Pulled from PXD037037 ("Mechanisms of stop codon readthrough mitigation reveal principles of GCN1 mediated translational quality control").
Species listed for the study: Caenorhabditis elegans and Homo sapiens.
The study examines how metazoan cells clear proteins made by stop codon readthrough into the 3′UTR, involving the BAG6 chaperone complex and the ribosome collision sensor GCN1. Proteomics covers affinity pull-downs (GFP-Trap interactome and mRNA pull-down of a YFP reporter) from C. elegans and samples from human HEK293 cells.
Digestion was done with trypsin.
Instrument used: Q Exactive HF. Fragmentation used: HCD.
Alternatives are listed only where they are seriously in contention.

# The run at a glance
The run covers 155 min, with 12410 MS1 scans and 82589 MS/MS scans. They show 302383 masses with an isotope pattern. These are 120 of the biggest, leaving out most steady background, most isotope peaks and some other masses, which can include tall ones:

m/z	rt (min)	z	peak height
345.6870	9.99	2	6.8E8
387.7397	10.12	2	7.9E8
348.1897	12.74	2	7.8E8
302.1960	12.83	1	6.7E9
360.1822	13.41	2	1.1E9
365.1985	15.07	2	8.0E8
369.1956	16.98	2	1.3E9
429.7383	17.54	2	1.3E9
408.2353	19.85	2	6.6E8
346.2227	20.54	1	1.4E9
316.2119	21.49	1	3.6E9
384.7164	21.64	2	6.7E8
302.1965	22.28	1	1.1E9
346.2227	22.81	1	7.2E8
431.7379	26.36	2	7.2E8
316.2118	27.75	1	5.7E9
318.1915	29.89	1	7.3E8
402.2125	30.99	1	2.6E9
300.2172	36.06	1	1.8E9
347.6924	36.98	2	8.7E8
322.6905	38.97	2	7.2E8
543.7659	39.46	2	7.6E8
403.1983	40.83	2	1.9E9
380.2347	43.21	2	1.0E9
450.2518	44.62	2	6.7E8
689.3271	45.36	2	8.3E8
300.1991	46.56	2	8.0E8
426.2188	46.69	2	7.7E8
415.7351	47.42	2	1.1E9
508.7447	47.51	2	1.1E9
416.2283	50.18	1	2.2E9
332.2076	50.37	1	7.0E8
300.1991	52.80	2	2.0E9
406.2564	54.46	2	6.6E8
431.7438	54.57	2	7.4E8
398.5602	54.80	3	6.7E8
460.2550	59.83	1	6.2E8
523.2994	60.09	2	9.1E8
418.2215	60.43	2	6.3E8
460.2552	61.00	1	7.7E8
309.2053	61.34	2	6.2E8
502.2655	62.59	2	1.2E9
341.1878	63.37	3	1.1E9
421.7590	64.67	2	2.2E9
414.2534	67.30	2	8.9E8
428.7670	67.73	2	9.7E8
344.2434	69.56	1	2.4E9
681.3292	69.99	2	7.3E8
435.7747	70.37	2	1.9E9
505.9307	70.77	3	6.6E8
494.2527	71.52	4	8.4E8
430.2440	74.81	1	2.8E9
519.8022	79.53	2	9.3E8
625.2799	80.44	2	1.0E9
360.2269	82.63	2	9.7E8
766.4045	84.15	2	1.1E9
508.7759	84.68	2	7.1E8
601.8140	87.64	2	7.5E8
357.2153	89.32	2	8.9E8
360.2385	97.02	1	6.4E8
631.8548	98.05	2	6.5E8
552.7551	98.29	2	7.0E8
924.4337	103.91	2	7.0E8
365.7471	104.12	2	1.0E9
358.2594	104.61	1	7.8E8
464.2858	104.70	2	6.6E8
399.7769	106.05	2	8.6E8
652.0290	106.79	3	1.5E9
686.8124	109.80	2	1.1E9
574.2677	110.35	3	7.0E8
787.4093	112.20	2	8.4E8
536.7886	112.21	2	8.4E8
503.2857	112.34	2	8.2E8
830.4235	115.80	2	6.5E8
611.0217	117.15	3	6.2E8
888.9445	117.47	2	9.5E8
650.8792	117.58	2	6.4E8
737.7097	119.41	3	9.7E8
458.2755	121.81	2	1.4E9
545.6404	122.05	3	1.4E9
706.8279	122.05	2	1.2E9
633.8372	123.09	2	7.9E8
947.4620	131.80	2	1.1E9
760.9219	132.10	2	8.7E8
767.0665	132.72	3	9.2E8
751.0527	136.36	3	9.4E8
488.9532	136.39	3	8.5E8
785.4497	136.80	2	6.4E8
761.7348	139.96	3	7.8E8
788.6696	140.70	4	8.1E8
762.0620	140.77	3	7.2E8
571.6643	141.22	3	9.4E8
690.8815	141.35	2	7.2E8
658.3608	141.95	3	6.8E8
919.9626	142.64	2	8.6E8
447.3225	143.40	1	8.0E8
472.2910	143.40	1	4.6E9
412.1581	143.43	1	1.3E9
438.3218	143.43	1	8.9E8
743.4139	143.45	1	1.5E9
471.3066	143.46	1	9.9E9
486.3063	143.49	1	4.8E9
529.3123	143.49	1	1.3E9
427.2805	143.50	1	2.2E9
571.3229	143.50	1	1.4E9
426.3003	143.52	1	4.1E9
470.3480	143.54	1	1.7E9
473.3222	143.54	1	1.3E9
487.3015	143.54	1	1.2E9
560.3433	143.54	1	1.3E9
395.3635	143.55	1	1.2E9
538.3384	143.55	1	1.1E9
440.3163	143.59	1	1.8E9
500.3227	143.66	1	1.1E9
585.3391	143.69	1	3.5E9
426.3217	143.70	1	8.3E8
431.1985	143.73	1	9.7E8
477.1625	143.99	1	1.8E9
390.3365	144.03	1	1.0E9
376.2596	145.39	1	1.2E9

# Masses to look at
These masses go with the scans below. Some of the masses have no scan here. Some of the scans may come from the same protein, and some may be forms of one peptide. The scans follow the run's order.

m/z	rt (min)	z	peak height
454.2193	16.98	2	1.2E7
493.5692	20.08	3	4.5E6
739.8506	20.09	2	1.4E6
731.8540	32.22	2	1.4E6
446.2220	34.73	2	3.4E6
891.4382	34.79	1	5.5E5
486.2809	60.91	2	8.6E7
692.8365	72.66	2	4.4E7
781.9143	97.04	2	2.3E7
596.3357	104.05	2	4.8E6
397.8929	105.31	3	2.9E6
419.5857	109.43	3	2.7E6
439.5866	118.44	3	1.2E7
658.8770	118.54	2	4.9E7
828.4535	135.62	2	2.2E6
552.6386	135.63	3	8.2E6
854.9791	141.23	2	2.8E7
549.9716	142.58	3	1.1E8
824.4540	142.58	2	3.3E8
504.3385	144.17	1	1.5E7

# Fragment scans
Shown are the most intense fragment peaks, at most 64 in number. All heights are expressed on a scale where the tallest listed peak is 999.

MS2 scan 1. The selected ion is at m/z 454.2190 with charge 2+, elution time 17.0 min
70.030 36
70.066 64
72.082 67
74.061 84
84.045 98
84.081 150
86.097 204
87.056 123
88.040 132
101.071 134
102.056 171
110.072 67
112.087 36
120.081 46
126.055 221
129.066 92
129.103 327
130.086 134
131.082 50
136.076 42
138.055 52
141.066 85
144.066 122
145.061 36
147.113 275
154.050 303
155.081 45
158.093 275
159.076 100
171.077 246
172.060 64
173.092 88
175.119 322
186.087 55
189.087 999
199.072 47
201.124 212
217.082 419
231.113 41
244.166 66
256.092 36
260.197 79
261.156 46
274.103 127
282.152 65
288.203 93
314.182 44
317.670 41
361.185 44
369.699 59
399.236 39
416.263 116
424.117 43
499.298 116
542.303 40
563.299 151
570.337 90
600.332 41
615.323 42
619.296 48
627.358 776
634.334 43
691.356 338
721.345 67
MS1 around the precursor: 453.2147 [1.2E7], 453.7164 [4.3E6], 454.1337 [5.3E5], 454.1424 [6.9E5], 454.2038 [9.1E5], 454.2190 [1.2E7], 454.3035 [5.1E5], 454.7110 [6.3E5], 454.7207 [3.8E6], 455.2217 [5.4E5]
Leading candidate: SEGAM(ox)QLR - confident
Assigned peaks:
m/z 175.119: y1+
m/z 288.203: y2+
m/z 416.263: y3+
m/z 563.299: y4+
m/z 282.152: y4++
m/z 634.334: y5+
m/z 317.670: y5++
m/z 691.356: y6+
m/z 217.082: b2+
m/z 274.103: b3+
m/z 158.093: y1-NH3+
m/z 399.236: y3-NH3+
m/z 499.298: y4-CH4SO+
m/z 570.337: y5-CH4SO+
m/z 627.358: y6-CH4SO+
m/z 199.072: b2-H2O+
m/z 256.092: b3-H2O+
m/z 189.087: a2+
m/z 84.045: imm. E-H2O
m/z 86.097: imm. L/I
m/z 101.071: imm. Q
m/z 102.056: imm. E
m/z 112.087: imm. R-NH3

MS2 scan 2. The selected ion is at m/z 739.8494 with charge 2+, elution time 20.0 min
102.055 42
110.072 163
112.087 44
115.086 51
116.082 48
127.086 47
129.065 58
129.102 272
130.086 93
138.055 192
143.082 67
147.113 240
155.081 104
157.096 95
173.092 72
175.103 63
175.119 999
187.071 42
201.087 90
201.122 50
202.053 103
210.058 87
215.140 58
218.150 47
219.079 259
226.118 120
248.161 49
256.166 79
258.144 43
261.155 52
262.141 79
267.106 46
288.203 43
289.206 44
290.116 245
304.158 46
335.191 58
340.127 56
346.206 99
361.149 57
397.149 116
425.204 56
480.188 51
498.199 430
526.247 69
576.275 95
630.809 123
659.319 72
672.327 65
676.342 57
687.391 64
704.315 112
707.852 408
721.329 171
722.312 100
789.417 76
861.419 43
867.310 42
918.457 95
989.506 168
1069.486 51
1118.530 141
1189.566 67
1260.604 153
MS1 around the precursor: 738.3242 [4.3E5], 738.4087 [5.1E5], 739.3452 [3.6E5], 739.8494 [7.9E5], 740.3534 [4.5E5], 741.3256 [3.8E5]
Leading candidate: AM(ox)AAEAEATRDAGAK - confident
Assigned peaks:
m/z 147.113: y1+
m/z 218.150: y2+
m/z 346.206: y4+
m/z 789.417: y8+
m/z 918.457: y9+
m/z 989.506: y10+
m/z 1118.530: y11+
m/z 1189.566: y12+
m/z 1260.604: y13+
m/z 630.809: y13++
m/z 704.315: y14++
m/z 219.079: b2+
m/z 290.116: b3+
m/z 361.149: b4+
m/z 129.102: y1-H2O+
m/z 130.086: y1-NH3+
m/z 201.122: y2-NH3+
m/z 258.144: y3-NH3+
m/z 672.327: y14-CH4SO++
m/z 155.081: b2-CH4SO+
m/z 226.118: b3-CH4SO+
m/z 1069.486: b11-CH4SO+
m/z 102.055: imm. E
m/z 112.087: imm. R-NH3

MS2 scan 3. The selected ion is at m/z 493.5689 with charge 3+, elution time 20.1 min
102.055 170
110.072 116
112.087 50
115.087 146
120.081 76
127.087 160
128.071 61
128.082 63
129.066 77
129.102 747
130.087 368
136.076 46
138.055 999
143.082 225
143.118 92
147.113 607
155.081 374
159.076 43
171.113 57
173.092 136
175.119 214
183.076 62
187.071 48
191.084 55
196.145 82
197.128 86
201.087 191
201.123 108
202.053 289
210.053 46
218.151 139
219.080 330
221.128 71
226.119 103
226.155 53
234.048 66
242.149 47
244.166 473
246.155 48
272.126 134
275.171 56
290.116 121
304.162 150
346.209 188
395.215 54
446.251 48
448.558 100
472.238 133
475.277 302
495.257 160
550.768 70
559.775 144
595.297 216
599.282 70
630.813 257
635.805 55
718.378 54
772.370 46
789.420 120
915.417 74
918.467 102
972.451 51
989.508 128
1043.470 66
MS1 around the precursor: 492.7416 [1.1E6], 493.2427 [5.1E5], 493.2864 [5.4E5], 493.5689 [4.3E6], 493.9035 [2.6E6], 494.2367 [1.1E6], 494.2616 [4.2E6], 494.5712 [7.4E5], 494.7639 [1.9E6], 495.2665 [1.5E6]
Same neutral mass as scan 2, in a different charge state and at about the same time. Shared peaks include scan 2's b3+, y1+, y2+, y4+, y8+, y9+, y10+ and y13++.
Leading candidate: AM(ox)AAEAEATRDAGAK - confident
Assigned peaks:
m/z 147.113: y1+
m/z 218.151: y2+
m/z 275.171: y3+
m/z 346.209: y4+
m/z 718.378: y7+
m/z 789.420: y8+
m/z 395.215: y8++
m/z 918.467: y9+
m/z 989.508: y10+
m/z 495.257: y10++
m/z 559.775: y11++
m/z 595.297: y12++
m/z 630.813: y13++
m/z 219.080: b2+
m/z 290.116: b3+
m/z 129.102: y1-H2O+
m/z 130.087: y1-NH3+
m/z 201.123: y2-NH3+
m/z 550.768: y11-H2O++
m/z 155.081: b2-CH4SO+
m/z 226.119: b3-CH4SO+
m/z 191.084: a2+
m/z 472.238: precursor-CH4SO+++
m/z 272.126: internal-AAE
m/z 102.055: imm. E
m/z 112.087: imm. R-NH3

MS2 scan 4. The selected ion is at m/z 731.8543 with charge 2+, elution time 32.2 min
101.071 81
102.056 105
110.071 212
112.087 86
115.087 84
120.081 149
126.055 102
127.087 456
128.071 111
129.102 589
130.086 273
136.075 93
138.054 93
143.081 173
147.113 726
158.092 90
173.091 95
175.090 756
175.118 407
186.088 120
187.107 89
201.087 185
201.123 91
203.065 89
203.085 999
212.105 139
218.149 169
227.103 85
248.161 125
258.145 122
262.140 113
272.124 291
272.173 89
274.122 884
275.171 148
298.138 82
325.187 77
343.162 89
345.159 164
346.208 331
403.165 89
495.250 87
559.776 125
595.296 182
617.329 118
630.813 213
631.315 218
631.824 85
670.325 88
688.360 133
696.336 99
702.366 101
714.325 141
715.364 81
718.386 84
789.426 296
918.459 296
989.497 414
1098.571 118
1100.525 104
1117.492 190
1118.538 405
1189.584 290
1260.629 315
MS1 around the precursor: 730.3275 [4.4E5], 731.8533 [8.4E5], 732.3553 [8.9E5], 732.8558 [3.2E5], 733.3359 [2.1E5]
Relative to scan 2, this peptide measures about 15.99 Da lighter. Shared peaks include scan 2's y4+, y8+, y9+, y10+, y11+, y12+, y13+ and y13++. Moved by the same mass, divided by the ion's charge: that scan's b2+ to 203.085, b3+ to 274.122, b4+ to 345.159, y14++ to 696.336.
Leading candidate: AMAAEAEATRDAGAK - confident
Assigned peaks:
m/z 147.113: y1+
m/z 218.149: y2+
m/z 275.171: y3+
m/z 346.208: y4+
m/z 617.329: y6+
m/z 718.386: y7+
m/z 789.426: y8+
m/z 918.459: y9+
m/z 989.497: y10+
m/z 495.250: y10++
m/z 1118.538: y11+
m/z 559.776: y11++
m/z 1189.584: y12+
m/z 595.296: y12++
m/z 1260.629: y13+
m/z 630.813: y13++
m/z 696.336: y14++
m/z 203.085: b2+
m/z 274.122: b3+
m/z 345.159: b4+
m/z 1117.492: b11+
m/z 129.102: y1-H2O+
m/z 130.086: y1-NH3+
m/z 201.123: y2-NH3+
m/z 258.145: y3-NH3+
m/z 1100.525: y11-H2O+
m/z 175.090: a2+
m/z 115.087: internal-AA-CO
m/z 143.081: internal-AA
m/z 173.091: internal-AT
m/z 201.087: internal-AE
m/z 272.124: internal-AAE
m/z 343.162: internal-AAEA
m/z 403.165: internal-MAAE
m/z 102.056: imm. E
m/z 112.087: imm. R-NH3
m/z 631.315: y13++ M+1

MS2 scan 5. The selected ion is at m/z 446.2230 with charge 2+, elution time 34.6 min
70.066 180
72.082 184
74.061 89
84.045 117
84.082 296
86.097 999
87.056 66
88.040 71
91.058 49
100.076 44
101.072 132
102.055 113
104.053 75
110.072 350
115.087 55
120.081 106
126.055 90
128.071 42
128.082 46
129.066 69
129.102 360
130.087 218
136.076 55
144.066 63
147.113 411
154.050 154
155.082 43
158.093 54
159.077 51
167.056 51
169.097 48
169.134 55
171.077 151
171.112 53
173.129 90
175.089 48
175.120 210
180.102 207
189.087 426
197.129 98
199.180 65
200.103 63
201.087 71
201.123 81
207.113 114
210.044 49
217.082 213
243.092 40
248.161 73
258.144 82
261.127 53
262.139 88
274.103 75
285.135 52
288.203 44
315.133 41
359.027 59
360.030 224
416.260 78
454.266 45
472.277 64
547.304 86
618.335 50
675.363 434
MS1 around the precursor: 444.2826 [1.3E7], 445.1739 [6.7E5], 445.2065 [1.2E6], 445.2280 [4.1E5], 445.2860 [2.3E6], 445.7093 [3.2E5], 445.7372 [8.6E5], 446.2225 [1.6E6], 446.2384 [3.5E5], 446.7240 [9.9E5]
Compared with scan 1, the neutral mass is about 15.99 Da lighter. Shared peaks include scan 1's b2+, b3+, y1+, y2+ and y3+. Moved by the same mass: scan 1's y4+ to 547.304, y5+ to 618.335, y6+ to 675.363.
Leading candidate: SEGAMQLR - confident
Assigned peaks:
m/z 175.120: y1+
m/z 288.203: y2+
m/z 416.260: y3+
m/z 547.304: y4+
m/z 618.335: y5+
m/z 675.363: y6+
m/z 217.082: b2+
m/z 274.103: b3+
m/z 158.093: y1-NH3+
m/z 189.087: a2+
m/z 84.045: imm. E-H2O
m/z 86.097: imm. L/I
m/z 101.072: imm. Q
m/z 102.055: imm. E
m/z 104.053: imm. M

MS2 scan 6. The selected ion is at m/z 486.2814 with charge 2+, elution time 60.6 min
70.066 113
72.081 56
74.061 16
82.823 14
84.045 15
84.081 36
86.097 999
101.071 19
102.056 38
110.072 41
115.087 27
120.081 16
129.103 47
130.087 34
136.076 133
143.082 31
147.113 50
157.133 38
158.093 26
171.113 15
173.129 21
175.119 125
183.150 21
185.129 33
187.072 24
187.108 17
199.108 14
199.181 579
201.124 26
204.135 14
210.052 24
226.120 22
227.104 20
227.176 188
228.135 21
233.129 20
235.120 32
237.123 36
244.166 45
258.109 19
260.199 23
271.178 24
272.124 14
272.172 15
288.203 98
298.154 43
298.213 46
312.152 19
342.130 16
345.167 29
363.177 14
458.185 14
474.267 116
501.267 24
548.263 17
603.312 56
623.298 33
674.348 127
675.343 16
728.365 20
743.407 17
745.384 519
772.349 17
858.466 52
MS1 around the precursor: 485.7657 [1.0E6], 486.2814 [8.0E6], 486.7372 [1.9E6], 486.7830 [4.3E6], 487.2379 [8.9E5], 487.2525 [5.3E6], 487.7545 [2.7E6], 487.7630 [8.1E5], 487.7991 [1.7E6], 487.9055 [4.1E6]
Leading candidate: IIAAEGELR - confident
Assigned peaks:
m/z 175.119: y1+
m/z 288.203: y2+
m/z 474.267: y4+
m/z 603.312: y5+
m/z 674.348: y6+
m/z 745.384: y7+
m/z 858.466: y8+
m/z 227.176: b2+
m/z 298.213: b3+
m/z 158.093: y1-NH3+
m/z 271.178: y2-NH3+
m/z 728.365: y7-NH3+
m/z 199.181: a2+
m/z 115.087: internal-AA-CO
m/z 143.082: internal-AA
m/z 157.133: internal-IA-CO
m/z 185.129: internal-IA
m/z 187.072: internal-EG
m/z 258.109: internal-AEG
m/z 272.124: internal-AAE
m/z 84.045: imm. E-H2O
m/z 86.097: imm. L/I
m/z 102.056: imm. E

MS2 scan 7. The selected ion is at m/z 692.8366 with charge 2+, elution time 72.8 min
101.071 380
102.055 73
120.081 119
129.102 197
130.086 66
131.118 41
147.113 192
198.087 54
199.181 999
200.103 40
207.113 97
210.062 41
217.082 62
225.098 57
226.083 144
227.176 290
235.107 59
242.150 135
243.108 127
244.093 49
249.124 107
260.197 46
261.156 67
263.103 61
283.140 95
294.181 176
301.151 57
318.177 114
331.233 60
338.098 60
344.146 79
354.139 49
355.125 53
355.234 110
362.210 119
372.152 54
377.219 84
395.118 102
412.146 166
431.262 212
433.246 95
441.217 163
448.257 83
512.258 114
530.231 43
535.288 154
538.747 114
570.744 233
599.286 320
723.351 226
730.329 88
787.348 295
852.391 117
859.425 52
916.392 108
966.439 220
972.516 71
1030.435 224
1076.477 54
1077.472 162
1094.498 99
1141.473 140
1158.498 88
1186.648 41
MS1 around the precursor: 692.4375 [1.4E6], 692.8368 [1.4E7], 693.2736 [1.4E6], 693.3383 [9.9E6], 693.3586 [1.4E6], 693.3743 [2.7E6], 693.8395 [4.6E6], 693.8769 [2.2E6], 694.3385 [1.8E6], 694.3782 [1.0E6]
Leading candidate: IIQNEGMSAM(ox)FK - confident
Assigned peaks:
m/z 147.113: y1+
m/z 294.181: y2+
m/z 441.217: y3+
m/z 512.258: y4+
m/z 599.286: y5+
m/z 730.329: y6+
m/z 787.348: y7+
m/z 916.392: y8+
m/z 1030.435: y9+
m/z 1158.498: y10+
m/z 227.176: b2+
m/z 355.234: b3+
m/z 129.102: y1-H2O+
m/z 130.086: y1-NH3+
m/z 377.219: y3-CH4SO+
m/z 448.257: y4-CH4SO+
m/z 535.288: y5-CH4SO+
m/z 723.351: y7-CH4SO+
m/z 852.391: y8-CH4SO+
m/z 966.439: y9-CH4SO+
m/z 1094.498: y10-CH4SO+
m/z 1141.473: y10-NH3+
m/z 570.744: y10-H2O++
m/z 199.181: a2+
m/z 226.083: internal-NE-H2O
m/z 242.150: internal-IQ
m/z 243.108: internal-QN
m/z 244.093: internal-NE
m/z 354.139: internal-QNE-H2O
m/z 372.152: internal-QNE
m/z 101.071: imm. Q
m/z 102.055: imm. E
m/z 120.081: imm. F

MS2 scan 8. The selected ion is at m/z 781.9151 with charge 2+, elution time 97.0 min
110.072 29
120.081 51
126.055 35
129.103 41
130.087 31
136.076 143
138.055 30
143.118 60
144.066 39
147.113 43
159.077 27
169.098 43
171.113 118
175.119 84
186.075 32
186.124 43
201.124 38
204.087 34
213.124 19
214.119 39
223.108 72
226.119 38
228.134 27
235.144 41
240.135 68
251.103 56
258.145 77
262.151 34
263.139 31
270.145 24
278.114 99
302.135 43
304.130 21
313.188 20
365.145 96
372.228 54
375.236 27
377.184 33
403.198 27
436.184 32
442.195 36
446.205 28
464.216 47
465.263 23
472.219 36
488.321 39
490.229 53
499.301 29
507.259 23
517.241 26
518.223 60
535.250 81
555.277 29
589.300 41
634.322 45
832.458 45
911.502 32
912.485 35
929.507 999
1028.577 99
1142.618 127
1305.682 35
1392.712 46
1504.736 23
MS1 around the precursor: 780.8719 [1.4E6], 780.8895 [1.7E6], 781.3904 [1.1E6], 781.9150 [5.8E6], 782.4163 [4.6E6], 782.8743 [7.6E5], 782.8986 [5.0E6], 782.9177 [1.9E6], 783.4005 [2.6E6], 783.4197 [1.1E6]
Leading candidate: VASYNVPSQEILSR - confident
Assigned peaks:
m/z 175.119: y1+
m/z 262.151: y2+
m/z 375.236: y3+
m/z 488.321: y4+
m/z 832.458: y7+
m/z 929.507: y8+
m/z 1028.577: y9+
m/z 1142.618: y10+
m/z 1305.682: y11+
m/z 1392.712: y12+
m/z 171.113: b2+
m/z 258.145: b3+
m/z 535.250: b5+
m/z 634.322: b6+
m/z 911.502: y8-H2O+
m/z 912.485: y8-NH3+
m/z 240.135: b3-H2O+
m/z 403.198: b4-H2O+
m/z 517.241: b5-H2O+
m/z 518.223: b5-NH3+
m/z 143.118: a2+
m/z 507.259: a5+
m/z 159.077: internal-AS
m/z 186.124: internal-NV-CO
m/z 201.124: internal-LS
m/z 214.119: internal-NV
m/z 223.108: internal-SY-CO
m/z 251.103: internal-SY
m/z 278.114: internal-YN
m/z 365.145: internal-SYN
m/z 377.184: internal-YNV
m/z 436.184: internal-ASYN
m/z 442.195: internal-PSQE
m/z 464.216: internal-SYNV
m/z 555.277: internal-PSQEI
m/z 136.076: imm. Y

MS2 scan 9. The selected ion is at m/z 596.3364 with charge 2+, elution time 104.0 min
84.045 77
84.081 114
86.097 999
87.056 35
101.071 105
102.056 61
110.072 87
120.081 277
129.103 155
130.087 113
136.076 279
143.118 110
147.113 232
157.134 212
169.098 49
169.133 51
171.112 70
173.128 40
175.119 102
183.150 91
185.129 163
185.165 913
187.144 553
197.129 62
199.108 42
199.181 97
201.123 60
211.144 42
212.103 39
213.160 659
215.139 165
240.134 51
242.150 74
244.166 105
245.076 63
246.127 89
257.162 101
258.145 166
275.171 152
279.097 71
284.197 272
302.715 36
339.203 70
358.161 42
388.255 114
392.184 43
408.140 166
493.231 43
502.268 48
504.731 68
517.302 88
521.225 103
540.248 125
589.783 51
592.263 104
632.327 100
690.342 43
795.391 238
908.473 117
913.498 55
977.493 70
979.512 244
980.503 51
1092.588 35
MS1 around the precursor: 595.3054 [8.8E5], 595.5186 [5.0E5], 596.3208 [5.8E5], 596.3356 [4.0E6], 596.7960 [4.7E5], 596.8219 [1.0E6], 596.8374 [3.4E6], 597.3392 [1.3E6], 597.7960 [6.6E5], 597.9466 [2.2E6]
Leading candidate: VLAIYDEIQK - confident
Assigned peaks:
m/z 147.113: y1+
m/z 275.171: y2+
m/z 388.255: y3+
m/z 517.302: y4+
m/z 632.327: y5+
m/z 795.391: y6+
m/z 908.473: y7+
m/z 979.512: y8+
m/z 1092.588: y9+
m/z 213.160: b2+
m/z 284.197: b3+
m/z 129.103: y1-H2O+
m/z 130.087: y1-NH3+
m/z 257.162: y2-H2O+
m/z 258.145: y2-NH3+
m/z 185.165: a2+
m/z 157.134: internal-LA-CO
m/z 185.129: internal-LA
m/z 242.150: internal-IQ
m/z 245.076: internal-DE
m/z 279.097: internal-YD
m/z 358.161: internal-DEI
m/z 392.184: internal-IYD
m/z 408.140: internal-YDE
m/z 521.225: internal-IYDE
m/z 84.045: imm. E-H2O
m/z 84.081: imm. K-NH3
m/z 86.097: imm. L/I
m/z 101.071: imm. Q
m/z 102.056: imm. E
m/z 136.076: imm. Y

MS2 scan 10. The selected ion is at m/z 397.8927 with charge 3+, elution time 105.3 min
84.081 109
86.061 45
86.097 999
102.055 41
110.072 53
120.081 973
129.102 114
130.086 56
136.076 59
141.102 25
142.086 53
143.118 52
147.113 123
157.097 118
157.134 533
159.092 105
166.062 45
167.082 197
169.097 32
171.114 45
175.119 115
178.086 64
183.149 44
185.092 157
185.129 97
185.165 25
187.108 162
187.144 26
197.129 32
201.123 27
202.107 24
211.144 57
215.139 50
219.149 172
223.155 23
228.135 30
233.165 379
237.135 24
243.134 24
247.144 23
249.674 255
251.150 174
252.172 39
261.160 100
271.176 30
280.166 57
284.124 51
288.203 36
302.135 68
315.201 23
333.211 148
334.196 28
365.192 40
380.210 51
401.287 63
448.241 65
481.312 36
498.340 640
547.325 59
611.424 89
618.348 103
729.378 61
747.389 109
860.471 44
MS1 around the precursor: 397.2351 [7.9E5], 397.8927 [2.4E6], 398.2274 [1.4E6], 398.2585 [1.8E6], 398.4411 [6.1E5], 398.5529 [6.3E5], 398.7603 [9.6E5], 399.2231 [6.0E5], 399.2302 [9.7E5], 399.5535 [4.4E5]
Leading candidate: AIFLEGLDK(cm)K - likely
Assigned peaks:
m/z 147.113: y1+
m/z 333.211: y2+
m/z 448.241: y3+
m/z 618.348: y5+
m/z 747.389: y6+
m/z 860.471: y7+
m/z 185.129: b2+
m/z 129.102: y1-H2O+
m/z 130.086: y1-NH3+
m/z 315.201: y2-H2O+
m/z 729.378: y6-H2O+
m/z 365.192: y6-H2O++
m/z 157.134: a2+
m/z 143.118: internal-GL-CO
m/z 171.114: internal-GL
m/z 215.139: internal-LE-CO
m/z 233.165: internal-IF-CO
m/z 243.134: internal-LE
m/z 261.160: internal-IF
m/z 302.135: internal-DK(cm)
m/z 84.081: imm. K-NH3
m/z 86.097: imm. L/I
m/z 102.055: imm. E
m/z 120.081: imm. F

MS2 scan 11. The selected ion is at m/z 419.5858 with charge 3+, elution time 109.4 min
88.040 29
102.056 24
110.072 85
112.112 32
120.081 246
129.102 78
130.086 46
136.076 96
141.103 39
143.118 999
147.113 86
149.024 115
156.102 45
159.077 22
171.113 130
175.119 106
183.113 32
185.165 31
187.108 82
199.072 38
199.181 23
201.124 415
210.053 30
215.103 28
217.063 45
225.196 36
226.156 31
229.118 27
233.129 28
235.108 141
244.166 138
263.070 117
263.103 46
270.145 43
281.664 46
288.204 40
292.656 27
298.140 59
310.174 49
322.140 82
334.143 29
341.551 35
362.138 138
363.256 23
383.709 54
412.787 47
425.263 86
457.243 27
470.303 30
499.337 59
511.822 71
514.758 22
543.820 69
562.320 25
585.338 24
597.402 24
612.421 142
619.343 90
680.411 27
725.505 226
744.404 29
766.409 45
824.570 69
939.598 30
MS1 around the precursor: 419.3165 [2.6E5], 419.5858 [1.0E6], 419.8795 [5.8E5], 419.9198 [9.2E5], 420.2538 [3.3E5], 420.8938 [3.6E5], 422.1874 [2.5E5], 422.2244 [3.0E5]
Leading candidate: GIM(ox)DVLIRVPK - confident
Assigned peaks:
m/z 147.113: y1+
m/z 244.166: y2+
m/z 499.337: y4+
m/z 612.421: y5+
m/z 725.505: y6+
m/z 363.256: y6++
m/z 824.570: y7+
m/z 412.787: y7++
m/z 939.598: y8+
m/z 470.303: y8++
m/z 543.820: y9++
m/z 171.113: b2+
m/z 129.102: y1-H2O+
m/z 130.086: y1-NH3+
m/z 226.156: y2-H2O+
m/z 511.822: y9-CH4SO++
m/z 143.118: a2+
m/z 362.138: internal-M(ox)DV
m/z 88.040: imm. D

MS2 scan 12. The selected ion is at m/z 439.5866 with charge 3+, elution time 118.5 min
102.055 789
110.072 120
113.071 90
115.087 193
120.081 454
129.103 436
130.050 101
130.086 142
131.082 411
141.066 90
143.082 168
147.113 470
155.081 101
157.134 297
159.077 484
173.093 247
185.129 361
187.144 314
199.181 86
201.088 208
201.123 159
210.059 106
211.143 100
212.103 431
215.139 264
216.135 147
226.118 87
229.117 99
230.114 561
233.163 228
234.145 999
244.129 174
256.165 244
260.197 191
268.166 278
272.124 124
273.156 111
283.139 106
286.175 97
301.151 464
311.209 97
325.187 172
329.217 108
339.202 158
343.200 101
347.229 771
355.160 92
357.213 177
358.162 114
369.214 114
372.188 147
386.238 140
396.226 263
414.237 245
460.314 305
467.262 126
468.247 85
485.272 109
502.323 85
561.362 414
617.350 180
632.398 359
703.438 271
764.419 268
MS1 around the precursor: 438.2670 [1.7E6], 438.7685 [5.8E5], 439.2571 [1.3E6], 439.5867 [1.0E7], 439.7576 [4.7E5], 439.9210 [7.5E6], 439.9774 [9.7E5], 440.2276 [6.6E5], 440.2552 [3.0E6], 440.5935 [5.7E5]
Leading candidate: ASAALAEAATIISK - confident
Assigned peaks:
m/z 147.113: y1+
m/z 234.145: y2+
m/z 347.229: y3+
m/z 460.314: y4+
m/z 561.362: y5+
m/z 632.398: y6+
m/z 703.438: y7+
m/z 159.077: b2+
m/z 230.114: b3+
m/z 301.151: b4+
m/z 414.237: b5+
m/z 485.272: b6+
m/z 129.103: y1-H2O+
m/z 130.086: y1-NH3+
m/z 216.135: y2-H2O+
m/z 329.217: y3-H2O+
m/z 141.066: b2-H2O+
m/z 212.103: b3-H2O+
m/z 283.139: b4-H2O+
m/z 396.226: b5-H2O+
m/z 467.262: b6-H2O+
m/z 131.082: a2+
m/z 273.156: a4+
m/z 386.238: a5+
m/z 115.087: internal-AA-CO
m/z 143.082: internal-AA
m/z 155.081: internal-AT-H2O
m/z 157.134: internal-AL-CO
m/z 173.093: internal-AT
m/z 185.129: internal-AL
m/z 187.144: internal-TI-CO
m/z 201.088: internal-AE
m/z 201.123: internal-IS
m/z 215.139: internal-TI
m/z 226.118: internal-AAT-H2O
m/z 244.129: internal-AAT
m/z 256.165: internal-AAL
m/z 268.166: internal-ATI-H2O
m/z 272.124: internal-AEA
m/z 286.175: internal-ATI
m/z 343.200: internal-SAAL
m/z 357.213: internal-AATI
m/z 102.055: imm. E

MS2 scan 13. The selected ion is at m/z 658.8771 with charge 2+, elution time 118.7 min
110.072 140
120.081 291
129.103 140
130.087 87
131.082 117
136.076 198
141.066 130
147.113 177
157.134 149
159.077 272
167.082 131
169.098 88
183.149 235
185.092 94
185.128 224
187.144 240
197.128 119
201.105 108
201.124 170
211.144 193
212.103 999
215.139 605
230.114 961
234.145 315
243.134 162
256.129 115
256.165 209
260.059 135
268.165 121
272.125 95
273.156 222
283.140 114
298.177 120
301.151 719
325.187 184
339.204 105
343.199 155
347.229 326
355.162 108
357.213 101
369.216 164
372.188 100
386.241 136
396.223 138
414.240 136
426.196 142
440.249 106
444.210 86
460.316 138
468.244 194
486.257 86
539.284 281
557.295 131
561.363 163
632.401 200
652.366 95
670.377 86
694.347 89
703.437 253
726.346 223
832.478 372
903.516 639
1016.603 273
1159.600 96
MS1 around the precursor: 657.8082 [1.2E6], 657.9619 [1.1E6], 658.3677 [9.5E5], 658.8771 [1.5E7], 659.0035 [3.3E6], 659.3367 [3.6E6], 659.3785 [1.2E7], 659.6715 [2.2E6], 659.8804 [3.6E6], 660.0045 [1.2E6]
The same neutral mass as scan 12, in a different charge state and at about the same time. The peaks in common include scan 12's b5+, y1+, y2+, y3+, y4+, y5+, y6+ and y7+.
Leading candidate: ASAALAEAATIISK - confident
Assigned peaks:
m/z 147.113: y1+
m/z 234.145: y2+
m/z 347.229: y3+
m/z 460.316: y4+
m/z 561.363: y5+
m/z 632.401: y6+
m/z 703.437: y7+
m/z 832.478: y8+
m/z 903.516: y9+
m/z 1016.603: y10+
m/z 159.077: b2+
m/z 230.114: b3+
m/z 301.151: b4+
m/z 414.240: b5+
m/z 129.103: y1-H2O+
m/z 130.087: y1-NH3+
m/z 141.066: b2-H2O+
m/z 212.103: b3-H2O+
m/z 283.140: b4-H2O+
m/z 396.223: b5-H2O+
m/z 131.082: a2+
m/z 273.156: a4+
m/z 386.241: a5+
m/z 157.134: internal-AL-CO
m/z 185.128: internal-AL
m/z 187.144: internal-TI-CO
m/z 197.128: internal-TI-H2O
m/z 201.124: internal-IS
m/z 215.139: internal-TI
m/z 256.165: internal-AAL
m/z 272.125: internal-AEA
m/z 343.199: internal-SAAL
m/z 357.213: internal-AATI

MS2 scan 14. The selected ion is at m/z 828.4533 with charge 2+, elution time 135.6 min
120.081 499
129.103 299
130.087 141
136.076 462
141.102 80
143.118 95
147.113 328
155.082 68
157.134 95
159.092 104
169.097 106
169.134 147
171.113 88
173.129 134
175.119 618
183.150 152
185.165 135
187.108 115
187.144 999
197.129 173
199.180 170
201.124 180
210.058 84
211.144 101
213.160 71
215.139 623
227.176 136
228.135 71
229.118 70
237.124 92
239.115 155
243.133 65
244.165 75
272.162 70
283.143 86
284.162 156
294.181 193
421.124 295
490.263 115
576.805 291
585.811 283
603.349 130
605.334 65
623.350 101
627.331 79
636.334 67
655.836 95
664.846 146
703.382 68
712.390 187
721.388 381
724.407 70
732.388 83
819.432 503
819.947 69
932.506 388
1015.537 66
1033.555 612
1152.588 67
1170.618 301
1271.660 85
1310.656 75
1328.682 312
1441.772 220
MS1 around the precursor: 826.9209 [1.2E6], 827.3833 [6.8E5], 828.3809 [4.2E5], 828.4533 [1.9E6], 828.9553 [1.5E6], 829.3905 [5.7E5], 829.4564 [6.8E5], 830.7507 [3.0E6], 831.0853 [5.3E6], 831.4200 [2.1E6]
Leading candidate: TILGTHTLSEILSDR - confident
Assigned peaks:
m/z 175.119: y1+
m/z 490.263: y4+
m/z 603.349: y5+
m/z 732.388: y6+
m/z 819.432: y7+
m/z 932.506: y8+
m/z 1033.555: y9+
m/z 1170.618: y10+
m/z 585.811: y10++
m/z 1271.660: y11+
m/z 636.334: y11++
m/z 1328.682: y12+
m/z 664.846: y12++
m/z 1441.772: y13+
m/z 721.388: y13++
m/z 215.139: b2+
m/z 623.350: b6+
m/z 724.407: b7+
m/z 1015.537: y9-H2O+
m/z 576.805: y10-H2O++
m/z 627.331: y11-H2O++
m/z 655.836: y12-H2O++
m/z 712.390: y13-H2O++
m/z 197.129: b2-H2O+
m/z 187.144: a2+
m/z 819.947: precursor-NH3++
m/z 143.118: internal-LG-CO
m/z 171.113: internal-LG
m/z 173.129: internal-LS-CO
m/z 199.180: internal-IL-CO
m/z 201.124: internal-LS
m/z 227.176: internal-IL
m/z 239.115: internal-TH
m/z 243.133: internal-EI
m/z 272.162: internal-LGT

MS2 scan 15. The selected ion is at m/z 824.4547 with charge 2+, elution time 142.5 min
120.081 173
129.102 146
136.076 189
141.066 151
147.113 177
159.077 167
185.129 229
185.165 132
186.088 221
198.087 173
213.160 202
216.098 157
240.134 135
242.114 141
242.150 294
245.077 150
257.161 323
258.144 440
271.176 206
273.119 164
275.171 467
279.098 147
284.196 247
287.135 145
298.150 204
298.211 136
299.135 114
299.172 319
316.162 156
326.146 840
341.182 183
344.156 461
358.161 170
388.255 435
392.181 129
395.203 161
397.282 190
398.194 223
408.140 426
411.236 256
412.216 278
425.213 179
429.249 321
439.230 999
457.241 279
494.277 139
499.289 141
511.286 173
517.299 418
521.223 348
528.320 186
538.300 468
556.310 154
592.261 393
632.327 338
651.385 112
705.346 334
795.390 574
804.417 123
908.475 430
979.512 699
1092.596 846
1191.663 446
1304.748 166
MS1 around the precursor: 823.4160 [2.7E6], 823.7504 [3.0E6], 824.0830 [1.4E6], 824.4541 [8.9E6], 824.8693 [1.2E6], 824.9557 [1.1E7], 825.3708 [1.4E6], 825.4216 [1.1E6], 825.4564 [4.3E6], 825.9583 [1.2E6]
Against scan 9, this peptide measures about 456.24 Da heavier. Shared peaks include scan 9's y2+, y3+, y4+, y5+, y6+, y7+, y8+ and y9+.
Leading candidate: GTGGALVLAIYDEIQK - confident
Assigned peaks:
m/z 147.113: y1+
m/z 275.171: y2+
m/z 388.255: y3+
m/z 517.299: y4+
m/z 632.327: y5+
m/z 795.390: y6+
m/z 908.475: y7+
m/z 979.512: y8+
m/z 1092.596: y9+
m/z 1191.663: y10+
m/z 1304.748: y11+
m/z 159.077: b2+
m/z 216.098: b3+
m/z 273.119: b4+
m/z 344.156: b5+
m/z 457.241: b6+
m/z 556.310: b7+
m/z 129.102: y1-H2O+
m/z 257.161: y2-H2O+
m/z 258.144: y2-NH3+
m/z 499.289: y4-H2O+
m/z 141.066: b2-H2O+
m/z 198.087: b3-H2O+
m/z 326.146: b5-H2O+
m/z 439.230: b6-H2O+
m/z 538.300: b7-H2O+
m/z 651.385: b8-H2O+
m/z 316.162: a5+
m/z 429.249: a6+
m/z 185.129: internal-AL
m/z 185.165: internal-LV-CO
m/z 186.088: internal-GGA
m/z 213.160: internal-LV
m/z 242.150: internal-IQ
m/z 245.077: internal-DE
m/z 279.098: internal-YD
m/z 284.196: internal-ALV
m/z 287.135: internal-TGGA
m/z 298.211: internal-LAI
m/z 299.172: internal-GGAL
m/z 358.161: internal-DEI
m/z 392.181: internal-IYD
m/z 397.282: internal-ALVL
m/z 408.140: internal-YDE
m/z 521.223: internal-IYDE
m/z 136.076: imm. Y

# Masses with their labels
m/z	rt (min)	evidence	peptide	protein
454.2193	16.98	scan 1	SEGAM(ox)QLR	sto-1
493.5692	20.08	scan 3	AM(ox)AAEAEATRDAGAK	sto-1
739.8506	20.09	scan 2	AM(ox)AAEAEATRDAGAK	sto-1
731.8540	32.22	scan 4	AMAAEAEATRDAGAK	sto-1
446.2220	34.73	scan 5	SEGAMQLR	sto-1
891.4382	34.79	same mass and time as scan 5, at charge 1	SEGAMQLR	sto-1
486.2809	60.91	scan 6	IIAAEGELR	sto-1
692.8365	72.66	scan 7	IIQNEGMSAM(ox)FK	ant-1.1
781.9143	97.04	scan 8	VASYNVPSQEILSR	sto-1
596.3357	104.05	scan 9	VLAIYDEIQK	ant-1.1
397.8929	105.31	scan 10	AIFLEGLDK(cm)K (uncertain)	ant-1.1, if the peptide is right
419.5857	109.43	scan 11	GIM(ox)DVLIRVPK	ant-1.1
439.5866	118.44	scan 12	ASAALAEAATIISK	sto-1
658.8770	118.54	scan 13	ASAALAEAATIISK	sto-1
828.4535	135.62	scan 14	TILGTHTLSEILSDR	sto-1
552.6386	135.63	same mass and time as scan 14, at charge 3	TILGTHTLSEILSDR	sto-1
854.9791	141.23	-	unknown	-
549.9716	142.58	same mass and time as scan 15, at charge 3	GTGGALVLAIYDEIQK	ant-1.1
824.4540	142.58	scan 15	GTGGALVLAIYDEIQK	ant-1.1
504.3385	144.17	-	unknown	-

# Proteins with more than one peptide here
- Scans 1, 2, 3, 4, 5, 6, 8, 12, 13 and 14: 6 peptides of Stomatin-1 (sto-1, Q19200). These scans cover residues 107-120, 162-176 and 215-260 of its 330 residues.
- Scans 7, 9, 11 and 15: 4 peptides of ADP/ATP translocase (ant-1.1, O45865). These scans cover residues 57-67, 263-274 and 283-298 of its 300 residues. Scan 10 may belong here too.